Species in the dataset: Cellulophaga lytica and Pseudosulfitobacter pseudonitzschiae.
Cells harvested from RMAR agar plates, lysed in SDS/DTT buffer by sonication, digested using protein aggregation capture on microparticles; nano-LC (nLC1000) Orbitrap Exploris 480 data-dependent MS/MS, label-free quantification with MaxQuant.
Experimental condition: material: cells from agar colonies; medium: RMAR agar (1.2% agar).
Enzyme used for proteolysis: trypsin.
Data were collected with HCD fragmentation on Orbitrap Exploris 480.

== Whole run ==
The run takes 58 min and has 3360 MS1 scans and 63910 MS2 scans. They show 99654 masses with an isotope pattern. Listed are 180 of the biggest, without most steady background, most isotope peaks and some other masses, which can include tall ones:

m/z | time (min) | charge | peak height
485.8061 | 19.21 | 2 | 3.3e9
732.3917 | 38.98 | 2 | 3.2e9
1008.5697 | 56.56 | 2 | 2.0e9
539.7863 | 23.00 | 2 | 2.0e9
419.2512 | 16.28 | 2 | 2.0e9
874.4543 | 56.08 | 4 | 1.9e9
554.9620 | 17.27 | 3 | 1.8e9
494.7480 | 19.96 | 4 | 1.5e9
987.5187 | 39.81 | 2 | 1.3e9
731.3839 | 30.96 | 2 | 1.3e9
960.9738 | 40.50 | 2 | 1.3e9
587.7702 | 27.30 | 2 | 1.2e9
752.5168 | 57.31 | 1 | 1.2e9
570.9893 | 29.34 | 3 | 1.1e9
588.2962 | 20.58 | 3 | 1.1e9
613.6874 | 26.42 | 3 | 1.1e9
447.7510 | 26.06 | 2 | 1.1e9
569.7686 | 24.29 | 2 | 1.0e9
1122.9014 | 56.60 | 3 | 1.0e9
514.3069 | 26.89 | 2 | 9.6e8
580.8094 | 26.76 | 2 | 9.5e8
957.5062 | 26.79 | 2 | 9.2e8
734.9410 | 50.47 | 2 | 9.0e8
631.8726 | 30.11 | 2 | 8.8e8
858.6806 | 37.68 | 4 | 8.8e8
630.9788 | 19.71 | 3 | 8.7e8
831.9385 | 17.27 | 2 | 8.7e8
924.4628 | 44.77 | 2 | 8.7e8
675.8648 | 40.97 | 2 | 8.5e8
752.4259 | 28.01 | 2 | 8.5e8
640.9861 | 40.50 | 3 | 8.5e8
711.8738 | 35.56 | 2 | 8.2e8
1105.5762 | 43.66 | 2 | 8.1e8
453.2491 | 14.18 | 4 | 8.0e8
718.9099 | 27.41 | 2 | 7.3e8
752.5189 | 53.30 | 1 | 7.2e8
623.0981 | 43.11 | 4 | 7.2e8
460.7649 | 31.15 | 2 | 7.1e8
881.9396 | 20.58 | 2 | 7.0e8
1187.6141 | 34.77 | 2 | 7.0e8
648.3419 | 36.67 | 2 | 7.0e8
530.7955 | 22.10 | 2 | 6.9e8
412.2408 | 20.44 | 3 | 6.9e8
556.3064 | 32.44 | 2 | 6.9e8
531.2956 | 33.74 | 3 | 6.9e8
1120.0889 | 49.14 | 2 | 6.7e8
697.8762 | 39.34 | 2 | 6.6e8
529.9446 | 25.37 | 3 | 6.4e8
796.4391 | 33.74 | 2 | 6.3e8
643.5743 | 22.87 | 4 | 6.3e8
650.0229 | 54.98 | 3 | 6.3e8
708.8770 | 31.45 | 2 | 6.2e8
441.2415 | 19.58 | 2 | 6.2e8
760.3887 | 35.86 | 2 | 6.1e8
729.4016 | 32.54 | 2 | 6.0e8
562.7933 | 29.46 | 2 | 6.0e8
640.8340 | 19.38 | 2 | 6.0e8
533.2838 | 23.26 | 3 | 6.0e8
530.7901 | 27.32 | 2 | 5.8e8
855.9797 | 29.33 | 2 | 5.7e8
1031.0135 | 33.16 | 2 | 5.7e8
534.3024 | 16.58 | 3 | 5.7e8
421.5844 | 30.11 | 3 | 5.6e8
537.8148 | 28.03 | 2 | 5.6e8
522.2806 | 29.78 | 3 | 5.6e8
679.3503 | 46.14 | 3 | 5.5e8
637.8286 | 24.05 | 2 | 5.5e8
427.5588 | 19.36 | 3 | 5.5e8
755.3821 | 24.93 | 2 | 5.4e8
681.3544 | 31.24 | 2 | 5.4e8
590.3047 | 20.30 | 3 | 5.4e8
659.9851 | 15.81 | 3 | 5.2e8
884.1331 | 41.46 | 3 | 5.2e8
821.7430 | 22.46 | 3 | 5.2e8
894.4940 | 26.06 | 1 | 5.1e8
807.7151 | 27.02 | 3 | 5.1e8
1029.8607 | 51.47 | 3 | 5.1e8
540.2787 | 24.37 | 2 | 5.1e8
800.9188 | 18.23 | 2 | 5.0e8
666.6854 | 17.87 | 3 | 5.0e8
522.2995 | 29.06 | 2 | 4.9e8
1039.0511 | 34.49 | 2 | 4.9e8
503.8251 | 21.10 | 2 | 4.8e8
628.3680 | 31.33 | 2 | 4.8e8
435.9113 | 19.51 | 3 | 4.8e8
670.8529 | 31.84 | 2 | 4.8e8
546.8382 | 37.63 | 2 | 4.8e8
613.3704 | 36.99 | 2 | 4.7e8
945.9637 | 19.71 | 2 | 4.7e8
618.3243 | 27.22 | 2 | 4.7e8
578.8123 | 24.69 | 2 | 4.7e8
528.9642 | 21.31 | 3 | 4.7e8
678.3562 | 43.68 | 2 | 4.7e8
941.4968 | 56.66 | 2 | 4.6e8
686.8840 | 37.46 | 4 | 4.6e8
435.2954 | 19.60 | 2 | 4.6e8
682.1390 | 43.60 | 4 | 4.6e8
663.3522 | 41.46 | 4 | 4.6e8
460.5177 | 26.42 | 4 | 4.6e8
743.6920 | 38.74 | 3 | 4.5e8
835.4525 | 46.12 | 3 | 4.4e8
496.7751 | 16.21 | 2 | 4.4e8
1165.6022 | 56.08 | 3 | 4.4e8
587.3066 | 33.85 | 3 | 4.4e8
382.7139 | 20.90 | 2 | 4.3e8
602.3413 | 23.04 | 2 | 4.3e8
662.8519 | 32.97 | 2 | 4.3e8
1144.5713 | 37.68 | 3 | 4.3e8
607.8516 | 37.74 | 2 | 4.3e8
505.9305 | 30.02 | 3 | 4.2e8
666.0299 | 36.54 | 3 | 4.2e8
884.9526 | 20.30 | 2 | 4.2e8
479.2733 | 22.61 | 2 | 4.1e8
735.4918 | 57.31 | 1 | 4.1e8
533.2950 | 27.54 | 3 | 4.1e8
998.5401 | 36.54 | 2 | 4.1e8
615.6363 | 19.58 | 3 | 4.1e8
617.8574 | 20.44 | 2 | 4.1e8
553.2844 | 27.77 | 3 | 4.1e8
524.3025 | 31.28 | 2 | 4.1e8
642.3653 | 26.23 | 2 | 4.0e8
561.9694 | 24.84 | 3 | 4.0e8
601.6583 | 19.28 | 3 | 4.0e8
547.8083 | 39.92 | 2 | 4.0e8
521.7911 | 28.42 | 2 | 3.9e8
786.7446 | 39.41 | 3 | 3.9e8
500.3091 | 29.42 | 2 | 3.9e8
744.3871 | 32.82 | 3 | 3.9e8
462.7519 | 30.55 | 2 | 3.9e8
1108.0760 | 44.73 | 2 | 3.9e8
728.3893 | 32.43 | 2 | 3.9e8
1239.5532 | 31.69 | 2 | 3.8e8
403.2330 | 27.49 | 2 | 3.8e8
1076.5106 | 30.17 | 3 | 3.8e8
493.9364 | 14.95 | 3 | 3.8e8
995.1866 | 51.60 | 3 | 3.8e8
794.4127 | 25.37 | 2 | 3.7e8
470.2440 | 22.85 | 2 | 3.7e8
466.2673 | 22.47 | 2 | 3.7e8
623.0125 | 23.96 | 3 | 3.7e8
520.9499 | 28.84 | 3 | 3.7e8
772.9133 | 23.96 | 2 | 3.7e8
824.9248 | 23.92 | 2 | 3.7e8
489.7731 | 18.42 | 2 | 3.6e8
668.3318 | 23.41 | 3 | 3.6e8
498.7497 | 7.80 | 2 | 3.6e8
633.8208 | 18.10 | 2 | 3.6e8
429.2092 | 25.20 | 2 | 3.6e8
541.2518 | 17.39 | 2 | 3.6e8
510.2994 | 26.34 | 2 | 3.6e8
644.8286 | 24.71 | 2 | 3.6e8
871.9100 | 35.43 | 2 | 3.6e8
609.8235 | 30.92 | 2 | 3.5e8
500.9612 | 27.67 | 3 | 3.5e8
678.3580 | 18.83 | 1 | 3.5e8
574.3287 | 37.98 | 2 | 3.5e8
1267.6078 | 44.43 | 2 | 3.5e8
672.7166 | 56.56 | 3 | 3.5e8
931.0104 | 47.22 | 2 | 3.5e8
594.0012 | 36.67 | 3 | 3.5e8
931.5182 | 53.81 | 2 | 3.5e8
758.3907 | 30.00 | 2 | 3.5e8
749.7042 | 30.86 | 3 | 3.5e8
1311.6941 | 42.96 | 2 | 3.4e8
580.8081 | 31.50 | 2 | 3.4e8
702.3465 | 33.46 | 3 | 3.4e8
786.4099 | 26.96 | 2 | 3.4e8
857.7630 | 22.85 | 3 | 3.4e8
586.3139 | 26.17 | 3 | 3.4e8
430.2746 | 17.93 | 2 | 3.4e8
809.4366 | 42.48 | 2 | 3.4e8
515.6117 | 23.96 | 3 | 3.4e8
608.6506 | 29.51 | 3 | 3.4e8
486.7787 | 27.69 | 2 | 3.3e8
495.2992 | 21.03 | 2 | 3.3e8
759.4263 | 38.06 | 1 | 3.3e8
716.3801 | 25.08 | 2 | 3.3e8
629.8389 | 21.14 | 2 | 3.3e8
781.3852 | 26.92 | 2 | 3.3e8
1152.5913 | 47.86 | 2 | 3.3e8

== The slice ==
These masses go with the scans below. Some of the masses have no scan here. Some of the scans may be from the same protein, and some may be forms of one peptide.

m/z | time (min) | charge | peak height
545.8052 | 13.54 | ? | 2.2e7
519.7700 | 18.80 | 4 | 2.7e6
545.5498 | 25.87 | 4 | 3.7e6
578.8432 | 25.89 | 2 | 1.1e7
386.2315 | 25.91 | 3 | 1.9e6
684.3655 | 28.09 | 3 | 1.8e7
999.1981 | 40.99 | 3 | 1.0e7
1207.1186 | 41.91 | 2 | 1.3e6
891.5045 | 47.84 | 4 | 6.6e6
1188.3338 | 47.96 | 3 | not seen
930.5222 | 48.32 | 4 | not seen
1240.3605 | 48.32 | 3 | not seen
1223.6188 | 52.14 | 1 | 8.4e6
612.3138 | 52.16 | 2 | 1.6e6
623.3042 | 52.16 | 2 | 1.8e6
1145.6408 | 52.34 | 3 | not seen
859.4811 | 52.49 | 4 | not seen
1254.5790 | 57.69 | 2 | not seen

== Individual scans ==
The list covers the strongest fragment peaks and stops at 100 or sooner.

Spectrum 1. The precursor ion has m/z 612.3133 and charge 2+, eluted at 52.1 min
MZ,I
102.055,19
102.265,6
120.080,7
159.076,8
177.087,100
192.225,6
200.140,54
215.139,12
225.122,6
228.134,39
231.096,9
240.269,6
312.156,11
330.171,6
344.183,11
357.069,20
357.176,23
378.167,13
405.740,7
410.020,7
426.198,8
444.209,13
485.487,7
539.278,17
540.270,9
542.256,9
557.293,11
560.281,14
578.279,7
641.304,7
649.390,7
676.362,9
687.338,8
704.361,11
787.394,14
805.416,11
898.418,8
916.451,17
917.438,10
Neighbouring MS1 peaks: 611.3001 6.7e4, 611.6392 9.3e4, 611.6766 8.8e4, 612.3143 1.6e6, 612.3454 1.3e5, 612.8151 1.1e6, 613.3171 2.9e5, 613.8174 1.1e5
Annotated peaks: 177.087 -> y(2) +TG; 228.134 -> b(2) +NL; 357.176 -> b(3) +E; 444.209 -> b(4) +S; 557.293 -> b(5) +L; 704.361 -> b(6) +F; 805.416 -> b(7) +T; 159.076 -> y(2)-H2O; 426.198 -> b(4)-H2O; 539.278 -> b(5)-H2O; 540.270 -> b(5)-NH3; 687.338 -> b(6)-NH3; 787.394 -> b(7)-H2O; 200.140 -> a(2); 676.362 -> a(6); 215.139 -> int IT; 231.096 -> int TE; 344.183 -> int TEI; 378.167 -> int FTE; 102.055 -> E immonium; 120.080 -> F immonium
Putative peptide: NLESLFTEITG
ID confidence: 0.99

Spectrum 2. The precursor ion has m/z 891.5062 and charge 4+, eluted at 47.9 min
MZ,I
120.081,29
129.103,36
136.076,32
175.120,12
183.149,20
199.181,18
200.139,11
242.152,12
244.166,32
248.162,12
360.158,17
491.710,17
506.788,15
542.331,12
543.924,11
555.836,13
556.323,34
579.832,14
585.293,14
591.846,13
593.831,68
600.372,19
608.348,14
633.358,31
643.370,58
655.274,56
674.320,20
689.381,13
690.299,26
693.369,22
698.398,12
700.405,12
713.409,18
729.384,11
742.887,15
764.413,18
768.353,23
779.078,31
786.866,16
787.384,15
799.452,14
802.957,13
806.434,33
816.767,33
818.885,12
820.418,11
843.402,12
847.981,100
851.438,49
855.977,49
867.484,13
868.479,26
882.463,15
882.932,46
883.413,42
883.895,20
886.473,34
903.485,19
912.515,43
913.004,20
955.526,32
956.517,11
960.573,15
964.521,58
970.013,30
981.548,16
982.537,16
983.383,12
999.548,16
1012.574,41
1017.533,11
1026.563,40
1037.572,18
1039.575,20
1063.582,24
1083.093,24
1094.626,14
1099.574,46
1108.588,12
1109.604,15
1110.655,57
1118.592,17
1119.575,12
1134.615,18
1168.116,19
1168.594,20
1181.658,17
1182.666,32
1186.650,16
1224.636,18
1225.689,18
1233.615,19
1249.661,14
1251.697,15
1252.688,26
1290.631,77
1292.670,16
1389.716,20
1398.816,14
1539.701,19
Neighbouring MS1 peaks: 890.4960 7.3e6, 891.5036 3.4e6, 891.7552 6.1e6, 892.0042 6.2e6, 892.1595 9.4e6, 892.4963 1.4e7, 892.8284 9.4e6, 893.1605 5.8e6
Annotated peaks: 1110.655 -> y(9); 555.836 -> y(9) 2+; 1225.689 -> y(10) +D; 698.398 -> y(12) 2+ +GL; 799.452 -> y(14) 2+ +TT; 847.981 -> y(15) 2+ +P; 912.515 -> y(16) 2+ +E; 970.013 -> y(17) 2+ +D; 1026.563 -> y(18) 2+ +L; 1083.093 -> y(19) 2+ +I; 868.479 -> y(23) 3+; 960.573 -> b(10); 1186.650 -> b(12) +PE; 593.831 -> b(12) 2+; 643.370 -> b(13) 2+ +V; 1398.816 -> b(14) +L; 200.139 -> y(3)-NH3 2+; 903.485 -> y(16)-H2O 2+; 1017.533 -> y(18)-H2O 2+; 129.103 -> a(2); 242.152 -> int GLA; 585.293 -> int PTTGLD
Putative peptide: VGLAAALLHNPEVLILDEPTTGLDPNQLLEIRK
ID confidence: 0.90
Looks chimeric with: LIIHDSIYDKVKDAVISAYNQLR/3 at m/z 892.15, with 175.120 -> y(1); 693.369 -> y(5); 851.438 -> y(7); 955.526 -> b(8); 964.521 -> y(8); 1249.661 -> y(11)

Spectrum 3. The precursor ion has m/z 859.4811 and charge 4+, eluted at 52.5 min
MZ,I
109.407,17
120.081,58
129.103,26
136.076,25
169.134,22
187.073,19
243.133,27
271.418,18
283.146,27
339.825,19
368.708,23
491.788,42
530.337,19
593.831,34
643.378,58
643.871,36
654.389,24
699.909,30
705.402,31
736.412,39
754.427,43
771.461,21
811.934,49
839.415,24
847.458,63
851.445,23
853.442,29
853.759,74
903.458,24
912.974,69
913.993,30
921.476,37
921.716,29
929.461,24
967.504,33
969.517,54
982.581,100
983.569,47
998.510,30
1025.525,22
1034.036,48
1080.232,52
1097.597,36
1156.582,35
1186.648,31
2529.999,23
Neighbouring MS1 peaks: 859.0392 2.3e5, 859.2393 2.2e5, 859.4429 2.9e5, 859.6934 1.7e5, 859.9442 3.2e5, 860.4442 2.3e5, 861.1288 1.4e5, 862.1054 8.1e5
Against scan 2, the neutral mass is about 128.10 Da lighter. Shared peaks include that scan's b(12), b(12) 2+ and b(13) 2+. Moved by the same mass, divided by the ion's charge: that scan's y(9) 2+ to 491.788 (y(8) 2+ here), y(10) to 1097.597 (y(9) here).
Annotated peaks: 530.337 -> y(4); 771.461 -> y(6) +QL; 982.581 -> y(8) +PN; 491.788 -> y(8) 2+; 1097.597 -> y(9) +D; 1186.648 -> b(12); 593.831 -> b(12) 2+; 643.378 -> b(13) 2+ +V; 699.909 -> b(14) 2+ +L; 983.569 -> b(19) 2+; 129.103 -> a(2)
Putative peptide: VGLAAALLHNPEVLILDEPTTGLDPNQLLEIR
ID confidence: 0.90

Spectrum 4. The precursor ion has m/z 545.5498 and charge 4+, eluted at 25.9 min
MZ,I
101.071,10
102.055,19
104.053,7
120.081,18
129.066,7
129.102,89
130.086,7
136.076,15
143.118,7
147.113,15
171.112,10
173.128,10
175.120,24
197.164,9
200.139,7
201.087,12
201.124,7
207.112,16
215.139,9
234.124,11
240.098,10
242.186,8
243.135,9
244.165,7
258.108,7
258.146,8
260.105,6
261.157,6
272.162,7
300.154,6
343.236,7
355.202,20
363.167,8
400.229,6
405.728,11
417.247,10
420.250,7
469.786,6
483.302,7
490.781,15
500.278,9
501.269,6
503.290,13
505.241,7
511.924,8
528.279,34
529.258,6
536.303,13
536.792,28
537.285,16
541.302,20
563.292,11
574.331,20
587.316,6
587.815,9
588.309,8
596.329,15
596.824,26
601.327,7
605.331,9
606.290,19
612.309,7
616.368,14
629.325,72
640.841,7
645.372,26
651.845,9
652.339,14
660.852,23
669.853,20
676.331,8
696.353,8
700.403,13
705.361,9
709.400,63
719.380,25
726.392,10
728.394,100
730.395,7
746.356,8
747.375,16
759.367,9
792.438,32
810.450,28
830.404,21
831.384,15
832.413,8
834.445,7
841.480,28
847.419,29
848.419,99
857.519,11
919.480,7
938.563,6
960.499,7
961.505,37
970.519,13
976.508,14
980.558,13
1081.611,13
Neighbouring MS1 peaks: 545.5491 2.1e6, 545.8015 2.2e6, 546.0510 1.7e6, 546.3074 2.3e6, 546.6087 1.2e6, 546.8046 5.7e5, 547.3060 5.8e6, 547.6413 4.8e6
Annotated peaks: 147.113 -> y(1) +K; 483.302 -> y(4) +AHK; 709.400 -> y(6) +PE; 355.202 -> y(6) 2+; 810.450 -> y(7) +T; 405.728 -> y(7) 2+; 980.558 -> y(9) +GL; 490.781 -> y(9) 2+; 1081.611 -> y(10) +T; 541.302 -> y(10) 2+; 605.331 -> y(11) 2+ +Q; 669.853 -> y(12) 2+ +E; 726.392 -> y(13) 2+ +I; 961.505 -> y(17) 2+; 500.278 -> b(4); 629.325 -> b(5) +E; 728.394 -> b(6) +V; 841.480 -> b(7) +I; 970.519 -> b(8) +E; 129.102 -> y(1)-H2O; 130.086 -> y(1)-NH3; 792.438 -> y(7)-H2O; 596.329 -> y(11)-H2O 2+; 596.824 -> y(11)-NH3 2+; 660.852 -> y(12)-H2O 2+; 612.309 -> b(5)-NH3; 601.327 -> a(5); 700.403 -> a(6); 272.162 -> int TGL; 528.279 -> int RIEE; 563.292 -> int PEAHK; 101.071 -> Q immonium; 102.055 -> E immonium
Putative peptide: TRIEEVIEQTGLTPEAHKK
ID confidence: 0.99

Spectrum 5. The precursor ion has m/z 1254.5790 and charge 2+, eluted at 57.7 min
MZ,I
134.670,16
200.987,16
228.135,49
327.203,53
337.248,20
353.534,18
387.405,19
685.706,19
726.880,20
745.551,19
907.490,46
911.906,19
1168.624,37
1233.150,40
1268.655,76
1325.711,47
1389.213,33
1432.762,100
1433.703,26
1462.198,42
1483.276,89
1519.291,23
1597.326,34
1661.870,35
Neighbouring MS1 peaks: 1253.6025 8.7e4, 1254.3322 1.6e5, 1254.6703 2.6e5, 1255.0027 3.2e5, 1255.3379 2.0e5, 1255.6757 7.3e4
Annotated peaks: nothing assigned
Putative peptide: no reliable match

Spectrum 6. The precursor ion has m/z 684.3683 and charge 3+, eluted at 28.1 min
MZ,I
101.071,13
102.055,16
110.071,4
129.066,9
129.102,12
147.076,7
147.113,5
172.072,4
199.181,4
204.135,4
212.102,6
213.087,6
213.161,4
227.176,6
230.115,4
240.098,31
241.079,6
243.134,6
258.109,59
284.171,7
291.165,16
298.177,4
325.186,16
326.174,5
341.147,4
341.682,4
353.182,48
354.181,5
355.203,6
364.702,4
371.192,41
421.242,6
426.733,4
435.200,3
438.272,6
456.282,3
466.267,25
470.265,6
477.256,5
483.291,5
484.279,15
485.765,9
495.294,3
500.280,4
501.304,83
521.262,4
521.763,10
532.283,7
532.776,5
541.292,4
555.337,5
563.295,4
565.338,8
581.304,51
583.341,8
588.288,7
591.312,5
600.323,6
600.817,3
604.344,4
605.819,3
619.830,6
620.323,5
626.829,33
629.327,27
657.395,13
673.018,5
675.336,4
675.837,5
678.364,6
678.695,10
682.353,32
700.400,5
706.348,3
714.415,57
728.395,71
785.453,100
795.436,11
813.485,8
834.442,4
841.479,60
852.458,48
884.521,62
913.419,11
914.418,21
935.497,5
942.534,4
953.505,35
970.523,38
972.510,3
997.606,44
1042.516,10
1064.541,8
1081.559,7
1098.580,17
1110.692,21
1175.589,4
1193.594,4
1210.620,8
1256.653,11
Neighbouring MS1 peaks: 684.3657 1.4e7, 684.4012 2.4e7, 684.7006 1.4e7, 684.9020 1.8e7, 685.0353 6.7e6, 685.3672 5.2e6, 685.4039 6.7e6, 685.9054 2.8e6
Against scan 4, this peptide measures about 128.09 Da lighter. Shared peaks include scan 4's b(4), b(5), b(6), b(7), b(8) and y(1). Shifted by that mass, divided by the ion's charge: that scan's y(6) to 581.304 (y(5) here), y(7) to 682.353 (y(6) here), y(7) 2+ to 341.682 (y(6) 2+ here), y(9) to 852.458 (y(8) here), y(9) 2+ to 426.733 (y(8) 2+ here).
Annotated peaks: 147.113 -> y(1) +K; 284.171 -> y(2) +H; 581.304 -> y(5) +PEA; 682.353 -> y(6) +T; 341.682 -> y(6) 2+; 795.436 -> y(7) +L; 852.458 -> y(8) +G; 426.733 -> y(8) 2+; 953.505 -> y(9) +T; 477.256 -> y(9) 2+; 1081.559 -> y(10) +Q; 541.292 -> y(10) 2+; 1210.620 -> y(11) +E; 500.280 -> b(4); 629.327 -> b(5) +E; 728.395 -> b(6) +V; 364.702 -> b(6) 2+; 841.479 -> b(7) +I; 421.242 -> b(7) 2+; 970.523 -> b(8) +E; 485.765 -> b(8) 2+; 1098.580 -> b(9) +Q; 600.323 -> b(10) 2+ +T; 1256.653 -> b(11) +G; 129.102 -> y(1)-H2O; 563.295 -> y(5)-H2O; 834.442 -> y(8)-H2O; 935.497 -> y(9)-H2O; 1064.541 -> y(10)-NH3; 532.283 -> y(10)-H2O 2+; 532.776 -> y(10)-NH3 2+; 1193.594 -> y(11)-NH3; 591.312 -> b(10)-H2O 2+; 619.830 -> b(11)-H2O 2+; 700.400 -> a(6); 813.485 -> a(7); 678.364 -> p-H2O 3+; 678.695 -> p-NH3 3+; 435.200 -> int PEAH; 470.265 -> int VIEQ; 101.071 -> Q immonium; 102.055 -> E immonium; 110.071 -> H immonium
Putative peptide: TRIEEVIEQTGLTPEAHK
ID confidence: 0.99
Looks chimeric with: EQILVAGGVPISGK/2 at m/z 684.40, with 204.135 -> y(2); 258.109 -> b(2); 291.165 -> y(3); 371.192 -> b(3); 484.279 -> b(4); 501.304 -> y(5); 583.341 -> b(5); 657.395 -> y(7); 714.415 -> y(8); 785.453 -> y(9); 884.521 -> y(10); 997.606 -> y(11); 1110.692 -> y(12)

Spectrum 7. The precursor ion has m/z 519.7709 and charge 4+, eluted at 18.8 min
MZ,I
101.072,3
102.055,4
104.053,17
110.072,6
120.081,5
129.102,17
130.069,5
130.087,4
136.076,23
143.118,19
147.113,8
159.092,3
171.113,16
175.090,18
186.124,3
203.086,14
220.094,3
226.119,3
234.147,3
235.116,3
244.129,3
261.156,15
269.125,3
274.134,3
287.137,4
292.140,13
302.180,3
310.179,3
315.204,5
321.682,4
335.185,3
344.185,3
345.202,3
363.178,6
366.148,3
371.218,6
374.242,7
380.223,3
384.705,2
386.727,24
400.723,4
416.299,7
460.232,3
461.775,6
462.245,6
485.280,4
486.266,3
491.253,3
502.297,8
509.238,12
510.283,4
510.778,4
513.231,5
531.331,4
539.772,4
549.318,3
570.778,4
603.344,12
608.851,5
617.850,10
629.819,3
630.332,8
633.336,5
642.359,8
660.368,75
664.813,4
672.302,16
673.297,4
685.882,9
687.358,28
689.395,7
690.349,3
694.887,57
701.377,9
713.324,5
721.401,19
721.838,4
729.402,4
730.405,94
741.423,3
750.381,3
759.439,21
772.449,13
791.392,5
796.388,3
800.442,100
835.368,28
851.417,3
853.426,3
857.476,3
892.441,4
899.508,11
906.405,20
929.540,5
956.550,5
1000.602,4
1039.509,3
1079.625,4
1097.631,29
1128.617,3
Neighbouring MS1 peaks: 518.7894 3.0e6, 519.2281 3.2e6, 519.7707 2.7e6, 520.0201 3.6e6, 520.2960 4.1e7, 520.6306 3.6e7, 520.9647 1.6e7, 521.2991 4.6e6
Annotated peaks: nothing assigned
Putative peptide: no peptide assigned
Several fragments fit a peptide of similar m/z: VAGPHPAGLVGTQINK/3 at m/z 520.30, with 147.113 -> y(1); 171.113 -> b(2); 261.156 -> y(2); 374.242 -> y(3); 462.245 -> b(5); 502.297 -> y(4); 603.344 -> y(5); 630.332 -> b(7); 660.368 -> y(6); 687.358 -> b(8); 759.439 -> y(7); 800.442 -> b(9); 899.508 -> b(10); 929.540 -> y(9); 1097.631 -> y(11)

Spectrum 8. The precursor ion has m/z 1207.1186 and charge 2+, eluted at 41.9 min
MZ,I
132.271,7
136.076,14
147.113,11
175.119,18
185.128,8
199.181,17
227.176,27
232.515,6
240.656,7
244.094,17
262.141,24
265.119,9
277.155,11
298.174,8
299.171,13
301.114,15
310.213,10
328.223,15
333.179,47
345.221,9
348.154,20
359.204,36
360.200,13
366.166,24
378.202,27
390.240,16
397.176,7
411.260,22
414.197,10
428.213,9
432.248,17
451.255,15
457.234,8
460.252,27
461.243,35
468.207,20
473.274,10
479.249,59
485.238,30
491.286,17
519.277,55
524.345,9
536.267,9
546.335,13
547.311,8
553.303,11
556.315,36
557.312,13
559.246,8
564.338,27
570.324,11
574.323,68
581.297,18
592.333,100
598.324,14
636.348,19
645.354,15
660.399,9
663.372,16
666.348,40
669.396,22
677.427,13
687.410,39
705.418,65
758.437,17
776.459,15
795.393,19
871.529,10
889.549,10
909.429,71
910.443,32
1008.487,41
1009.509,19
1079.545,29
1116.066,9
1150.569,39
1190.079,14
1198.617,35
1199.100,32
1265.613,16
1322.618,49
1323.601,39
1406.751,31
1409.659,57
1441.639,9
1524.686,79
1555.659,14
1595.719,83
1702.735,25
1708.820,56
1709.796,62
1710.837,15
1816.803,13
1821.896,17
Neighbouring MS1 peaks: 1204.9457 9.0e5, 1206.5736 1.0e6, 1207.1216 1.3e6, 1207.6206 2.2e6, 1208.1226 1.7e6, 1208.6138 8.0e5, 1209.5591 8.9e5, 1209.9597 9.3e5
Annotated peaks: 147.113 -> y(1) +K; 262.141 -> y(2) +D; 333.179 -> y(3) +A; 432.248 -> y(4) +V; 519.277 -> y(5) +S; 666.348 -> y(6) +F; 795.393 -> y(7) +E; 909.429 -> y(8) +N; 1008.487 -> y(9) +V; 1079.545 -> y(10) +A; 1150.569 -> y(11) +A; 1265.613 -> y(12) +D; 1322.618 -> y(13) +G; 1409.659 -> y(14) +S; 1524.686 -> y(15) +D; 1595.719 -> y(16) +A; 1708.820 -> y(17) +L; 1821.896 -> y(18) +I; 227.176 -> b(2) +IL; 328.223 -> b(3) +T; 592.333 -> b(5) +TY; 705.418 -> b(6) +I; 889.549 -> b(8) +LA; 310.213 -> b(3)-H2O; 411.260 -> b(4)-H2O; 574.323 -> b(5)-H2O; 687.410 -> b(6)-H2O; 871.529 -> b(8)-H2O; 199.181 -> a(2); 564.338 -> a(5); 677.427 -> a(6); 1198.617 -> p-NH3 2+; 185.128 -> int LA; 244.094 -> int NE; 265.119 -> int TY; 277.155 -> int YI; 348.154 -> int TTY-H2O; 366.166 -> int TTY; 378.202 -> int TYI; 390.240 -> int YIL; 414.197 -> int AVNE; 479.249 -> int LTTY; 491.286 -> int TYIL; 136.076 -> Y immonium
Putative peptide: ILTTYILADSGDAAVNEFSVADK
ID confidence: 0.99

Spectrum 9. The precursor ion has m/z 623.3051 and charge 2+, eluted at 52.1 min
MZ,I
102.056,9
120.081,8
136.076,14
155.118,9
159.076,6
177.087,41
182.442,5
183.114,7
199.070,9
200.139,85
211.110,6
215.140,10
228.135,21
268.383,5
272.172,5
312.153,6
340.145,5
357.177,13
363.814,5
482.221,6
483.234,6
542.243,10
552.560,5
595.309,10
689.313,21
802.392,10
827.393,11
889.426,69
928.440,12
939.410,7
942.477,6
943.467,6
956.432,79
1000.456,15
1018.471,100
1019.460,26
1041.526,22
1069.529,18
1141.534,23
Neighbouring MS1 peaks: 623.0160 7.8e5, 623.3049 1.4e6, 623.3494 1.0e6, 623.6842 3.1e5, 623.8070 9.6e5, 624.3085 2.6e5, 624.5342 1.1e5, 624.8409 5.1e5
Against scan 1, the neutral mass is about 21.98 Da heavier. Shared peaks include that scan's b(2), b(3) and y(2).
Annotated peaks: 177.087 -> y(2) +TG; 542.243 -> y(5) +TE(na)I; 689.313 -> y(6) +F; 802.392 -> y(7) +L; 889.426 -> y(8) +S; 1018.471 -> y(9) +E; 228.135 -> b(2) +NL; 357.177 -> b(3) +E; 956.432 -> b(8); 1069.529 -> b(9) +I; 159.076 -> y(2)-H2O; 1000.456 -> y(9)-H2O; 211.110 -> b(2)-NH3; 939.410 -> b(8)-NH3; 200.139 -> a(2); 928.440 -> a(8); 1041.526 -> a(9); 215.140 -> int IT; 102.056 -> E immonium; 120.081 -> F immonium
Putative peptide: NLESLFTEITG plus a sodium ion in place of a proton (+21.982 Da), site not determined
ID confidence: 0.90

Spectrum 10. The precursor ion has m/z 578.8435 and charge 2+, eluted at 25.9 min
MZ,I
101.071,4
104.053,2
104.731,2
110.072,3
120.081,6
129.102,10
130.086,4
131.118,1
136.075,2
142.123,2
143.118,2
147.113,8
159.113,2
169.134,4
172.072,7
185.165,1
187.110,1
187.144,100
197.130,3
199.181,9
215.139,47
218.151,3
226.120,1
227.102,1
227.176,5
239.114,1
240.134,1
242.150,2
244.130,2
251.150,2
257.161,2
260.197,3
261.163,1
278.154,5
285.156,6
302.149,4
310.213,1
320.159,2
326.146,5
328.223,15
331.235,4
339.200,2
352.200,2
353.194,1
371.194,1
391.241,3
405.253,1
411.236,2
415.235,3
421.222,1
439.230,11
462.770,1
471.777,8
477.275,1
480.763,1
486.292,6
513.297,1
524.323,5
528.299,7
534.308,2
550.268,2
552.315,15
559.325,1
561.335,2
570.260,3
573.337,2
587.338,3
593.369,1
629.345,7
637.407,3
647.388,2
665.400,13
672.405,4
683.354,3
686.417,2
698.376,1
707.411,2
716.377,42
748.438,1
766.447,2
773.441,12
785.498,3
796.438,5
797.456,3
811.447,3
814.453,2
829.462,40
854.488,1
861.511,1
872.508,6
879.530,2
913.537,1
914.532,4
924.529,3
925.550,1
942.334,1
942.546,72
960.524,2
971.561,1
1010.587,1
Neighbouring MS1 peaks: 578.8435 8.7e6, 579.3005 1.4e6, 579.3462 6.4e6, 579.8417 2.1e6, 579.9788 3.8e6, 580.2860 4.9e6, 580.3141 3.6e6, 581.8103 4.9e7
Annotated peaks: 147.113 -> y(1) +K; 278.154 -> y(2) +M; 391.241 -> y(3) +I; 528.299 -> y(4) +H; 629.345 -> y(5) +T; 716.377 -> y(6) +S; 829.462 -> y(7) +L; 415.235 -> y(7) 2+; 942.546 -> y(8) +L; 471.777 -> y(8) 2+; 215.139 -> b(2) +TI; 328.223 -> b(3) +L; 766.447 -> b(7); 879.530 -> b(8) +I; 129.102 -> y(1)-H2O; 130.086 -> y(1)-NH3; 811.447 -> y(7)-H2O; 924.529 -> y(8)-H2O; 462.770 -> y(8)-H2O 2+; 197.130 -> b(2)-H2O; 310.213 -> b(3)-H2O; 748.438 -> b(7)-H2O; 187.144 -> a(2); 199.181 -> int IL-CO; 227.176 -> int IL; 239.114 -> int TH; 251.150 -> int HI; 326.146 -> int STH; 352.200 -> int THI; 439.230 -> int LSTH; 104.053 -> M immonium; 110.072 -> H immonium
Putative peptide: TILLSTHIMK
ID confidence: 0.99

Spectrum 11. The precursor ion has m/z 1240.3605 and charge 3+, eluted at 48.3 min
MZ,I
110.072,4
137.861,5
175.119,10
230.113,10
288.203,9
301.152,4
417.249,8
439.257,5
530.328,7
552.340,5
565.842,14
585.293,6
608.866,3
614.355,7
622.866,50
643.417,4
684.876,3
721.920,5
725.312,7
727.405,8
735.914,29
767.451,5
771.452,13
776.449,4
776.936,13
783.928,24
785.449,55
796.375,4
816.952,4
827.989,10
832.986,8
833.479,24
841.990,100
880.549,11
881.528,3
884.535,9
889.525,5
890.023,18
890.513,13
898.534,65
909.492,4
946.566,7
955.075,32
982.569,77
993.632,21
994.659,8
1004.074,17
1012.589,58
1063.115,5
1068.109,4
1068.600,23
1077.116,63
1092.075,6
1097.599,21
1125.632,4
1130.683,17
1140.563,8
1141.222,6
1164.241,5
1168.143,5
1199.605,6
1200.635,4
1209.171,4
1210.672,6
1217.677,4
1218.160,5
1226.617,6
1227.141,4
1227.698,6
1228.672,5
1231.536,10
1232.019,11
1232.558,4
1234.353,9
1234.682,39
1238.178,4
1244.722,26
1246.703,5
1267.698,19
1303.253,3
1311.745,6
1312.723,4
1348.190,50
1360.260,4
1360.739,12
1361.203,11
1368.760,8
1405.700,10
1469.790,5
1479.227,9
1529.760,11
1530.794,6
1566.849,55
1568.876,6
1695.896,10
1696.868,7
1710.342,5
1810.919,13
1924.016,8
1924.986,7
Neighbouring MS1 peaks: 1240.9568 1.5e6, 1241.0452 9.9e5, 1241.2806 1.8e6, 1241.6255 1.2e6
Compared with scan 3, the neutral mass is about 284.16 Da heavier. Recurring here: scan 3's y(4), y(8) and y(9). Shifted by that mass, divided by the ion's charge: that scan's b(12) 2+ to 735.914 (b(14) 2+ here), b(13) 2+ to 785.449 (b(15) 2+ here), b(14) 2+ to 841.990 (b(16) 2+ here), b(19) 2+ to 1125.632 (b(21) 2+ here).
Annotated peaks: 175.119 -> y(1) +R; 288.203 -> y(2) +I; 417.249 -> y(3) +E; 530.328 -> y(4) +L; 643.417 -> y(5) +L; 982.569 -> y(8) +PNQ; 1097.599 -> y(9) +D; 1210.672 -> y(10) +L; 1267.698 -> y(11) +G; 1368.760 -> y(12) +T; 684.876 -> y(12) 2+; 1469.790 -> y(13) +T; 1566.849 -> y(14) +P; 783.928 -> y(14) 2+; 1695.896 -> y(15) +E; 1810.919 -> y(16) +D; 1924.016 -> y(17) +L; 1238.178 -> y(22) 2+; 767.451 -> b(8); 880.549 -> b(9) +L; 993.632 -> b(10) +L; 1130.683 -> b(11) +H; 565.842 -> b(11) 2+; 1244.722 -> b(12) +N; 622.866 -> b(12) 2+; 735.914 -> b(14) 2+ +PE; 785.449 -> b(15) 2+ +V; 841.990 -> b(16) 2+ +L; 898.534 -> b(17) 2+ +I; 955.075 -> b(18) 2+ +L; 1012.589 -> b(19) 2+ +D; 1077.116 -> b(20) 2+ +E; 1125.632 -> b(21) 2+ +P; 1311.745 -> b(25) 2+; 1227.698 -> b(12)-NH3; 614.355 -> b(12)-NH3 2+; 727.405 -> b(14)-NH3 2+; 776.449 -> b(15)-H2O 2+; 776.936 -> b(15)-NH3 2+; 832.986 -> b(16)-H2O 2+; 833.479 -> b(16)-NH3 2+; 889.525 -> b(17)-H2O 2+; 890.023 -> b(17)-NH3 2+; 946.566 -> b(18)-NH3 2+; 1004.074 -> b(19)-NH3 2+; 1068.109 -> b(20)-H2O 2+; 1068.600 -> b(20)-NH3 2+; 1217.677 -> b(23)-H2O 2+; 1218.160 -> b(23)-NH3 2+; 1246.703 -> b(24)-NH3 2+; 1360.260 -> b(26)-H2O 2+; 1360.739 -> b(26)-NH3 2+; 1234.353 -> p-H2O 3+; 1234.682 -> p-NH3 3+; 439.257 -> int PEVL; 552.340 -> int PEVLI; 585.293 -> int PTTGLD; 110.072 -> H immonium
Putative peptide: QRVGLAAALLHNPEVLILDEPTTGLDPNQLLEIR
ID confidence: 0.99

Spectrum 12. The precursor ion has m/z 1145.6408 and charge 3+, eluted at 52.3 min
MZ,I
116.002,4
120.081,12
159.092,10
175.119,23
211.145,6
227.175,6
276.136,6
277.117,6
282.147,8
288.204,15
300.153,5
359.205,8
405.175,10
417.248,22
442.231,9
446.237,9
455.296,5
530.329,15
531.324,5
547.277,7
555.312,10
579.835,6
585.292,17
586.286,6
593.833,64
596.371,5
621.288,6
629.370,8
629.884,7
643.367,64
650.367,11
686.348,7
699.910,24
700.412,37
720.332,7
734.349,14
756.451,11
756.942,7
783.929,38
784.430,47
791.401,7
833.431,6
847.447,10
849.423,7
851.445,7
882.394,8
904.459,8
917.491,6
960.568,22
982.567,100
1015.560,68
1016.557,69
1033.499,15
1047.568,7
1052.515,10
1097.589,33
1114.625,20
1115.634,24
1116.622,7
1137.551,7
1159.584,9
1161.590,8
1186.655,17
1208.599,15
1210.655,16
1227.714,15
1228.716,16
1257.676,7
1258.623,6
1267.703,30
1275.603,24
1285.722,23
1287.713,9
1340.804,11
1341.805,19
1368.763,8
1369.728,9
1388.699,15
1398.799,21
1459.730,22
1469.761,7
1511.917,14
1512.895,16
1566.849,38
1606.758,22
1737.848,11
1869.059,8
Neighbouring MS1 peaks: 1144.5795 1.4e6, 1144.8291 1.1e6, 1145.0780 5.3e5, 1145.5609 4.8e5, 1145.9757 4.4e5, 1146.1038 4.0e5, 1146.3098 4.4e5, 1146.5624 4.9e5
Same neutral mass as scan 3, in a different charge state and at about the same time. The peaks in common include scan 3's b(12), b(12) 2+, b(13) 2+, b(14) 2+, y(4), y(8) and y(9).
Annotated peaks: 175.119 -> y(1) +R; 288.204 -> y(2) +I; 417.248 -> y(3) +E; 530.329 -> y(4) +L; 982.567 -> y(8); 1097.589 -> y(9) +D; 1267.703 -> y(11) +GL; 1368.763 -> y(12) +T; 1566.849 -> y(14) +PT; 783.929 -> y(14) 2+; 596.371 -> b(7); 960.568 -> b(10) +LHN; 1186.655 -> b(12) +PE; 593.833 -> b(12) 2+; 1285.722 -> b(13) +V; 643.367 -> b(13) 2+; 1398.799 -> b(14) +L; 699.910 -> b(14) 2+; 1511.917 -> b(15) +I; 756.451 -> b(15) 2+; 1869.059 -> b(18) +LDE; 1116.622 -> y(20)-NH3 2+; 227.175 -> int LL; 282.147 -> int PTT-H2O; 300.153 -> int PTT; 585.292 -> int PTTGLD; 700.412 -> b(14) 2+ isotope; 784.430 -> y(14) 2+ isotope
Putative peptide: VGLAAALLHNPEVLILDEPTTGLDPNQLLEIR
ID confidence: 0.90

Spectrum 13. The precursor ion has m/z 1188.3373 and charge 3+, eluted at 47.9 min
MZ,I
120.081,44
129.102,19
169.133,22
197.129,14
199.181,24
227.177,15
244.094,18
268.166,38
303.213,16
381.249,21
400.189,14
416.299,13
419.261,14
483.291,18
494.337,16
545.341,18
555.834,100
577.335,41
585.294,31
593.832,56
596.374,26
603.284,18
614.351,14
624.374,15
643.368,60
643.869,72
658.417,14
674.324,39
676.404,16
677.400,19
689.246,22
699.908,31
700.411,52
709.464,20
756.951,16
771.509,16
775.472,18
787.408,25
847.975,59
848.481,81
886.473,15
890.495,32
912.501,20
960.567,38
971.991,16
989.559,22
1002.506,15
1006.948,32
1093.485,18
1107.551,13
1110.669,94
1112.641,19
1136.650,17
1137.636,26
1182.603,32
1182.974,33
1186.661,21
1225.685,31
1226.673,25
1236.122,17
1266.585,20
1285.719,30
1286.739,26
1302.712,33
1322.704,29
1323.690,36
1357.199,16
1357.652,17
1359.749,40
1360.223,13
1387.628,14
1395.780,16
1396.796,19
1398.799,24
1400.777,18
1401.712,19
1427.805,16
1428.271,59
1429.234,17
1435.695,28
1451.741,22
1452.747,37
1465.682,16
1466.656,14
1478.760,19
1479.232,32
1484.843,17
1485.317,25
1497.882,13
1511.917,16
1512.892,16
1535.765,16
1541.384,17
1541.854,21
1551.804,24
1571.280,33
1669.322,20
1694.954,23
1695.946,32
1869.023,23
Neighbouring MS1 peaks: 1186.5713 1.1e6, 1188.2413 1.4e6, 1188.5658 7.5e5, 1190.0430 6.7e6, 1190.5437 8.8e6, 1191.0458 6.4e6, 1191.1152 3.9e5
Same neutral mass as scan 2, at another charge and at about the same time. Recurring here: that scan's b(12) 2+, b(13) 2+, b(14), y(9), y(9) 2+, y(10), y(15) 2+ and y(16) 2+.
Annotated peaks: 303.213 -> y(2) +RK; 416.299 -> y(3) +I; 545.341 -> y(4) +E; 658.417 -> y(5) +L; 771.509 -> y(6) +L; 1110.669 -> y(9) +PNQ; 555.834 -> y(9) 2+; 1225.685 -> y(10) +D; 1395.780 -> y(12) +GL; 1694.954 -> y(15) +PTT; 847.975 -> y(15) 2+; 912.501 -> y(16) 2+ +E; 483.291 -> b(6); 596.374 -> b(7) +L; 709.464 -> b(8) +L; 960.567 -> b(10) +HN; 1186.661 -> b(12) +PE; 593.832 -> b(12) 2+; 1285.719 -> b(13) +V; 643.368 -> b(13) 2+; 1398.799 -> b(14) +L; 699.908 -> b(14) 2+; 1511.917 -> b(15) +I; 1869.023 -> b(18) +LDE; 1323.690 -> b(26)-H2O 2+; 129.102 -> a(2); 643.869 -> b(13) 2+ isotope; 700.411 -> b(14) 2+ isotope; 848.481 -> y(15) 2+ isotope; 1695.946 -> y(15) isotope
Putative peptide: VGLAAALLHNPEVLILDEPTTGLDPNQLLEIRK
ID confidence: 0.99
Looks chimeric with: ILPVAISGVIGYTHLTGVYDFTDQDVIAGENQR/3 at m/z 1187.95, with 227.177 -> b(2); 494.337 -> b(5); 603.284 -> y(5); 674.324 -> y(6); 787.408 -> y(7); 886.473 -> y(8)

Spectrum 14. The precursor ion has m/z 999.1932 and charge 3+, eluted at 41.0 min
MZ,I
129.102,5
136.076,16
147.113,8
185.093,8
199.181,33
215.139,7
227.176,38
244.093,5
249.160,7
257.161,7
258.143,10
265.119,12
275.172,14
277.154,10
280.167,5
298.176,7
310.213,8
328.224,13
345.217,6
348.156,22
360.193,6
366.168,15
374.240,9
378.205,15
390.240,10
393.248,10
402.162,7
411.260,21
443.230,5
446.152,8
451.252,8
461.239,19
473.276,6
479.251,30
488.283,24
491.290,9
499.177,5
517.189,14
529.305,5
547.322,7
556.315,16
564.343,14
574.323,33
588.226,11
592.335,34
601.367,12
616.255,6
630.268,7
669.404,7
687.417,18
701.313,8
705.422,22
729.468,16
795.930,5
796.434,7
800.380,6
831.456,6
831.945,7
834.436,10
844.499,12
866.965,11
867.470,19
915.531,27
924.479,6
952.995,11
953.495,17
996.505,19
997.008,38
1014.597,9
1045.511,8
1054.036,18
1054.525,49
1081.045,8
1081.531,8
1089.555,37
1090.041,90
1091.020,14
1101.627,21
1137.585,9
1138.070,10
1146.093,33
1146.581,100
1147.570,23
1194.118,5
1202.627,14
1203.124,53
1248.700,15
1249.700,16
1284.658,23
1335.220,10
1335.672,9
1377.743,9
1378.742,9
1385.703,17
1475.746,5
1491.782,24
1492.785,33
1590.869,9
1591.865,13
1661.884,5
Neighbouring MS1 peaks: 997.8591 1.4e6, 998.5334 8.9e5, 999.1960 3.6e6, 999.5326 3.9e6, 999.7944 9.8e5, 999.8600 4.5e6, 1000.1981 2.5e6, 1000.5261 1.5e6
Compared with scan 8, the neutral mass is about 582.34 Da heavier. Recurring here: scan 8's b(2), b(3), b(5), b(6) and y(1). Shifted by that mass: that scan's y(3) to 915.531 (y(8) here), y(4) to 1014.597 (y(9) here), y(5) to 1101.627 (y(10) here), y(6) to 1248.700 (y(11) here), y(7) to 1377.743 (y(12) here).
Annotated peaks: 147.113 -> y(1) +K; 275.172 -> y(2) +Q; 374.240 -> y(3) +V; 488.283 -> y(4) +N; 601.367 -> y(5) +I; 729.468 -> y(6) +K; 844.499 -> y(7) +D; 915.531 -> y(8) +A; 1014.597 -> y(9) +V; 1101.627 -> y(10) +S; 1248.700 -> y(11) +F; 1377.743 -> y(12) +E; 1491.782 -> y(13) +N; 1590.869 -> y(14) +V; 795.930 -> y(14) 2+; 1661.884 -> y(15) +A; 831.456 -> y(15) 2+; 866.965 -> y(16) 2+ +A; 924.479 -> y(17) 2+ +D; 952.995 -> y(18) 2+ +G; 996.505 -> y(19) 2+ +S; 1054.036 -> y(20) 2+ +D; 1089.555 -> y(21) 2+ +A; 1146.093 -> y(22) 2+ +L; 1202.627 -> y(23) 2+ +I; 227.176 -> b(2) +IL; 328.224 -> b(3) +T; 592.335 -> b(5) +TY; 705.422 -> b(6) +I; 129.102 -> y(1)-H2O; 257.161 -> y(2)-H2O; 258.143 -> y(2)-NH3; 1045.511 -> y(20)-NH3 2+; 1137.585 -> y(22)-NH3 2+; 1194.118 -> y(23)-NH3 2+; 310.213 -> b(3)-H2O; 411.260 -> b(4)-H2O; 574.323 -> b(5)-H2O; 687.417 -> b(6)-H2O; 199.181 -> a(2); 564.343 -> a(5); 215.139 -> int LT; 244.093 -> int NE; 249.160 -> int YI-CO; 265.119 -> int TY; 277.154 -> int YI; 348.156 -> int TTY-H2O; 360.193 -> int TYI-H2O; 366.168 -> int TTY; 378.205 -> int TYI; 390.240 -> int YIL; 479.251 -> int LTTY; 491.290 -> int TYIL; 136.076 -> Y immonium; 796.434 -> y(14) 2+ isotope; 867.470 -> y(16) 2+ isotope; 953.495 -> y(18) 2+ isotope; 997.008 -> y(19) 2+ isotope; 1249.700 -> y(11) isotope; 1378.742 -> y(12) isotope; 1492.785 -> y(13) isotope; 1591.865 -> y(14) isotope
Putative peptide: ILTTYILADSGDAAVNEFSVADKINVQK
ID confidence: 0.99

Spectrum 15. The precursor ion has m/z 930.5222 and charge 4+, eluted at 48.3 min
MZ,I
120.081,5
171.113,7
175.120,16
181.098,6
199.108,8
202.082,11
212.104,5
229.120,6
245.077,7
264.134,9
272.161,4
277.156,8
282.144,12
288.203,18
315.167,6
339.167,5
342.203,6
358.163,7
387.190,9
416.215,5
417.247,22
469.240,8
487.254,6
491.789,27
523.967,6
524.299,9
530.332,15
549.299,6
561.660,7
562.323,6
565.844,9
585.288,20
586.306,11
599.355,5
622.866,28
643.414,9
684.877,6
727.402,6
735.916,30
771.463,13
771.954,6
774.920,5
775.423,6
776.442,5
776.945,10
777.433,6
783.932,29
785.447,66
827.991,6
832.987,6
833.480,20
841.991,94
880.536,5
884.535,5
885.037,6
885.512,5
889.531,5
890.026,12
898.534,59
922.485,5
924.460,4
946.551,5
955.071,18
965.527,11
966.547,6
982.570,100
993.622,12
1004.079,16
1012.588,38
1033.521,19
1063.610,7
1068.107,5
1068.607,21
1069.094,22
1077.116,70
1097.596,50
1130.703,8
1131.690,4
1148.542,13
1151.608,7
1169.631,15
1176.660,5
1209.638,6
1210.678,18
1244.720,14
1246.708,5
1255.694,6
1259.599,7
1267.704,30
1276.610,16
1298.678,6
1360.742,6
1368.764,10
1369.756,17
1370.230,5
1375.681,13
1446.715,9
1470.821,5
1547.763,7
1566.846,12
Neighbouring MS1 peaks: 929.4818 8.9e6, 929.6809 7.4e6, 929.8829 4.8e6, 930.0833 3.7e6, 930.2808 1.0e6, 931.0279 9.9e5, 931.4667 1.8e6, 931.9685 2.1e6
The same neutral mass as scan 11, in a different charge state and at about the same time. The peaks in common include scan 11's y(8), y(9), y(10), y(11), y(12), y(12) 2+, y(14) and y(14) 2+.
Annotated peaks: 175.120 -> y(1) +R; 288.203 -> y(2) +I; 417.247 -> y(3) +E; 530.332 -> y(4) +L; 643.414 -> y(5) +L; 771.463 -> y(6) +Q; 885.512 -> y(7) +N; 982.570 -> y(8) +P; 491.789 -> y(8) 2+; 1097.596 -> y(9) +D; 549.299 -> y(9) 2+; 1210.678 -> y(10) +L; 1267.704 -> y(11) +G; 1368.764 -> y(12) +T; 684.877 -> y(12) 2+; 1566.846 -> y(14) +PT; 783.932 -> y(14) 2+; 880.536 -> b(9); 993.622 -> b(10) +L; 565.844 -> b(11) 2+ +H; 1244.720 -> b(12) +N; 622.866 -> b(12) 2+; 1470.821 -> b(14) +PE; 735.916 -> b(14) 2+; 785.447 -> b(15) 2+ +V; 523.967 -> b(15) 3+; 841.991 -> b(16) 2+ +L; 561.660 -> b(16) 3+; 898.534 -> b(17) 2+ +I; 599.355 -> b(17) 3+; 955.071 -> b(18) 2+ +L; 1012.588 -> b(19) 2+ +D; 1077.116 -> b(20) 2+ +E; 774.920 -> y(14)-H2O 2+; 775.423 -> y(14)-NH3 2+; 727.402 -> b(14)-NH3 2+; 776.442 -> b(15)-H2O 2+; 776.945 -> b(15)-NH3 2+; 832.987 -> b(16)-H2O 2+; 833.480 -> b(16)-NH3 2+; 889.531 -> b(17)-H2O 2+; 890.026 -> b(17)-NH3 2+; 946.551 -> b(18)-NH3 2+; 1004.079 -> b(19)-NH3 2+; 1068.107 -> b(20)-H2O 2+; 1068.607 -> b(20)-NH3 2+; 1360.742 -> b(26)-NH3 2+; 171.113 -> int GL; 181.098 -> int PT-H2O; 199.108 -> int PT; 212.104 -> int NP; 229.120 -> int EV; 245.077 -> int DE; 272.161 -> int TGL; 342.203 -> int EVL; 358.163 -> int LDE; 387.190 -> int TGLD; 585.288 -> int PTTGLD; 524.299 -> b(15) 3+ isotope
Putative peptide: QRVGLAAALLHNPEVLILDEPTTGLDPNQLLEIR
ID confidence: 0.99
Looks chimeric with: SNITAVQDPIWDLMMK/2 at m/z 931.46, with 202.082 -> b(2); 315.167 -> b(3); 416.215 -> b(4); 487.254 -> b(5); 1033.521 -> y(8); 1276.610 -> y(10); 1375.681 -> y(11); 1446.715 -> y(12); 1547.763 -> y(13)

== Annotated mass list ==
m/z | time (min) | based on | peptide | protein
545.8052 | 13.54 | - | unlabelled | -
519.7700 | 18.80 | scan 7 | unlabelled | -
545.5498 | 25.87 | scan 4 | TRIEEVIEQTGLTPEAHKK | Gliding motility-associated ABC transporter ATP-binding subunit GldA (F0RDP3)
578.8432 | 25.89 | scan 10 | TILLSTHIMK | Gliding motility-associated ABC transporter ATP-binding subunit GldA (F0RDP3)
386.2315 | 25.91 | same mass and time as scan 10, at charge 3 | TILLSTHIMK | Gliding motility-associated ABC transporter ATP-binding subunit GldA (F0RDP3)
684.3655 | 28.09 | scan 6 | TRIEEVIEQTGLTPEAHK | Gliding motility-associated ABC transporter ATP-binding subunit GldA (F0RDP3)
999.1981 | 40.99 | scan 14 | ILTTYILADSGDAAVNEFSVADKINVQK | Gliding motility-associated ABC transporter ATP-binding subunit GldA (F0RDP3)
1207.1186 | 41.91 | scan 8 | ILTTYILADSGDAAVNEFSVADK | Gliding motility-associated ABC transporter ATP-binding subunit GldA (F0RDP3)
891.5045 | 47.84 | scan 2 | VGLAAALLHNPEVLILDEPTTGLDPNQLLEIRK | Gliding motility-associated ABC transporter ATP-binding subunit GldA (F0RDP3)
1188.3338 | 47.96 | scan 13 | VGLAAALLHNPEVLILDEPTTGLDPNQLLEIRK | Gliding motility-associated ABC transporter ATP-binding subunit GldA (F0RDP3)
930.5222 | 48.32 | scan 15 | QRVGLAAALLHNPEVLILDEPTTGLDPNQLLEIR | Gliding motility-associated ABC transporter ATP-binding subunit GldA (F0RDP3)
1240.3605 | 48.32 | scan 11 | QRVGLAAALLHNPEVLILDEPTTGLDPNQLLEIR | Gliding motility-associated ABC transporter ATP-binding subunit GldA (F0RDP3)
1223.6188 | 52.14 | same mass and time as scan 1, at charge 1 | NLESLFTEITG | Gliding motility-associated ABC transporter ATP-binding subunit GldA (F0RDP3)
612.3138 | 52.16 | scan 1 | NLESLFTEITG | Gliding motility-associated ABC transporter ATP-binding subunit GldA (F0RDP3)
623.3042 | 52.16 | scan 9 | NLESLFTEITG and a sodium ion in place of a proton (+21.982 Da), position not fixed by the fragments | Gliding motility-associated ABC transporter ATP-binding subunit GldA (F0RDP3)
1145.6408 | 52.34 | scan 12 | VGLAAALLHNPEVLILDEPTTGLDPNQLLEIR | Gliding motility-associated ABC transporter ATP-binding subunit GldA (F0RDP3)
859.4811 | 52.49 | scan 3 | VGLAAALLHNPEVLILDEPTTGLDPNQLLEIR | Gliding motility-associated ABC transporter ATP-binding subunit GldA (F0RDP3)
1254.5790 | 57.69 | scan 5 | unlabelled | -

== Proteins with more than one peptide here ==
- Scans 1, 2, 3, 4, 6, 8, 9, 10, 11, 12, 13, 14 and 15: 9 peptides of Gliding motility-associated ABC transporter ATP-binding subunit GldA (Celly_1982, F0RDP3). These scans cover residues 47-74, 107-125, 135-169, 179-188 and 286-296 of its 296 residues.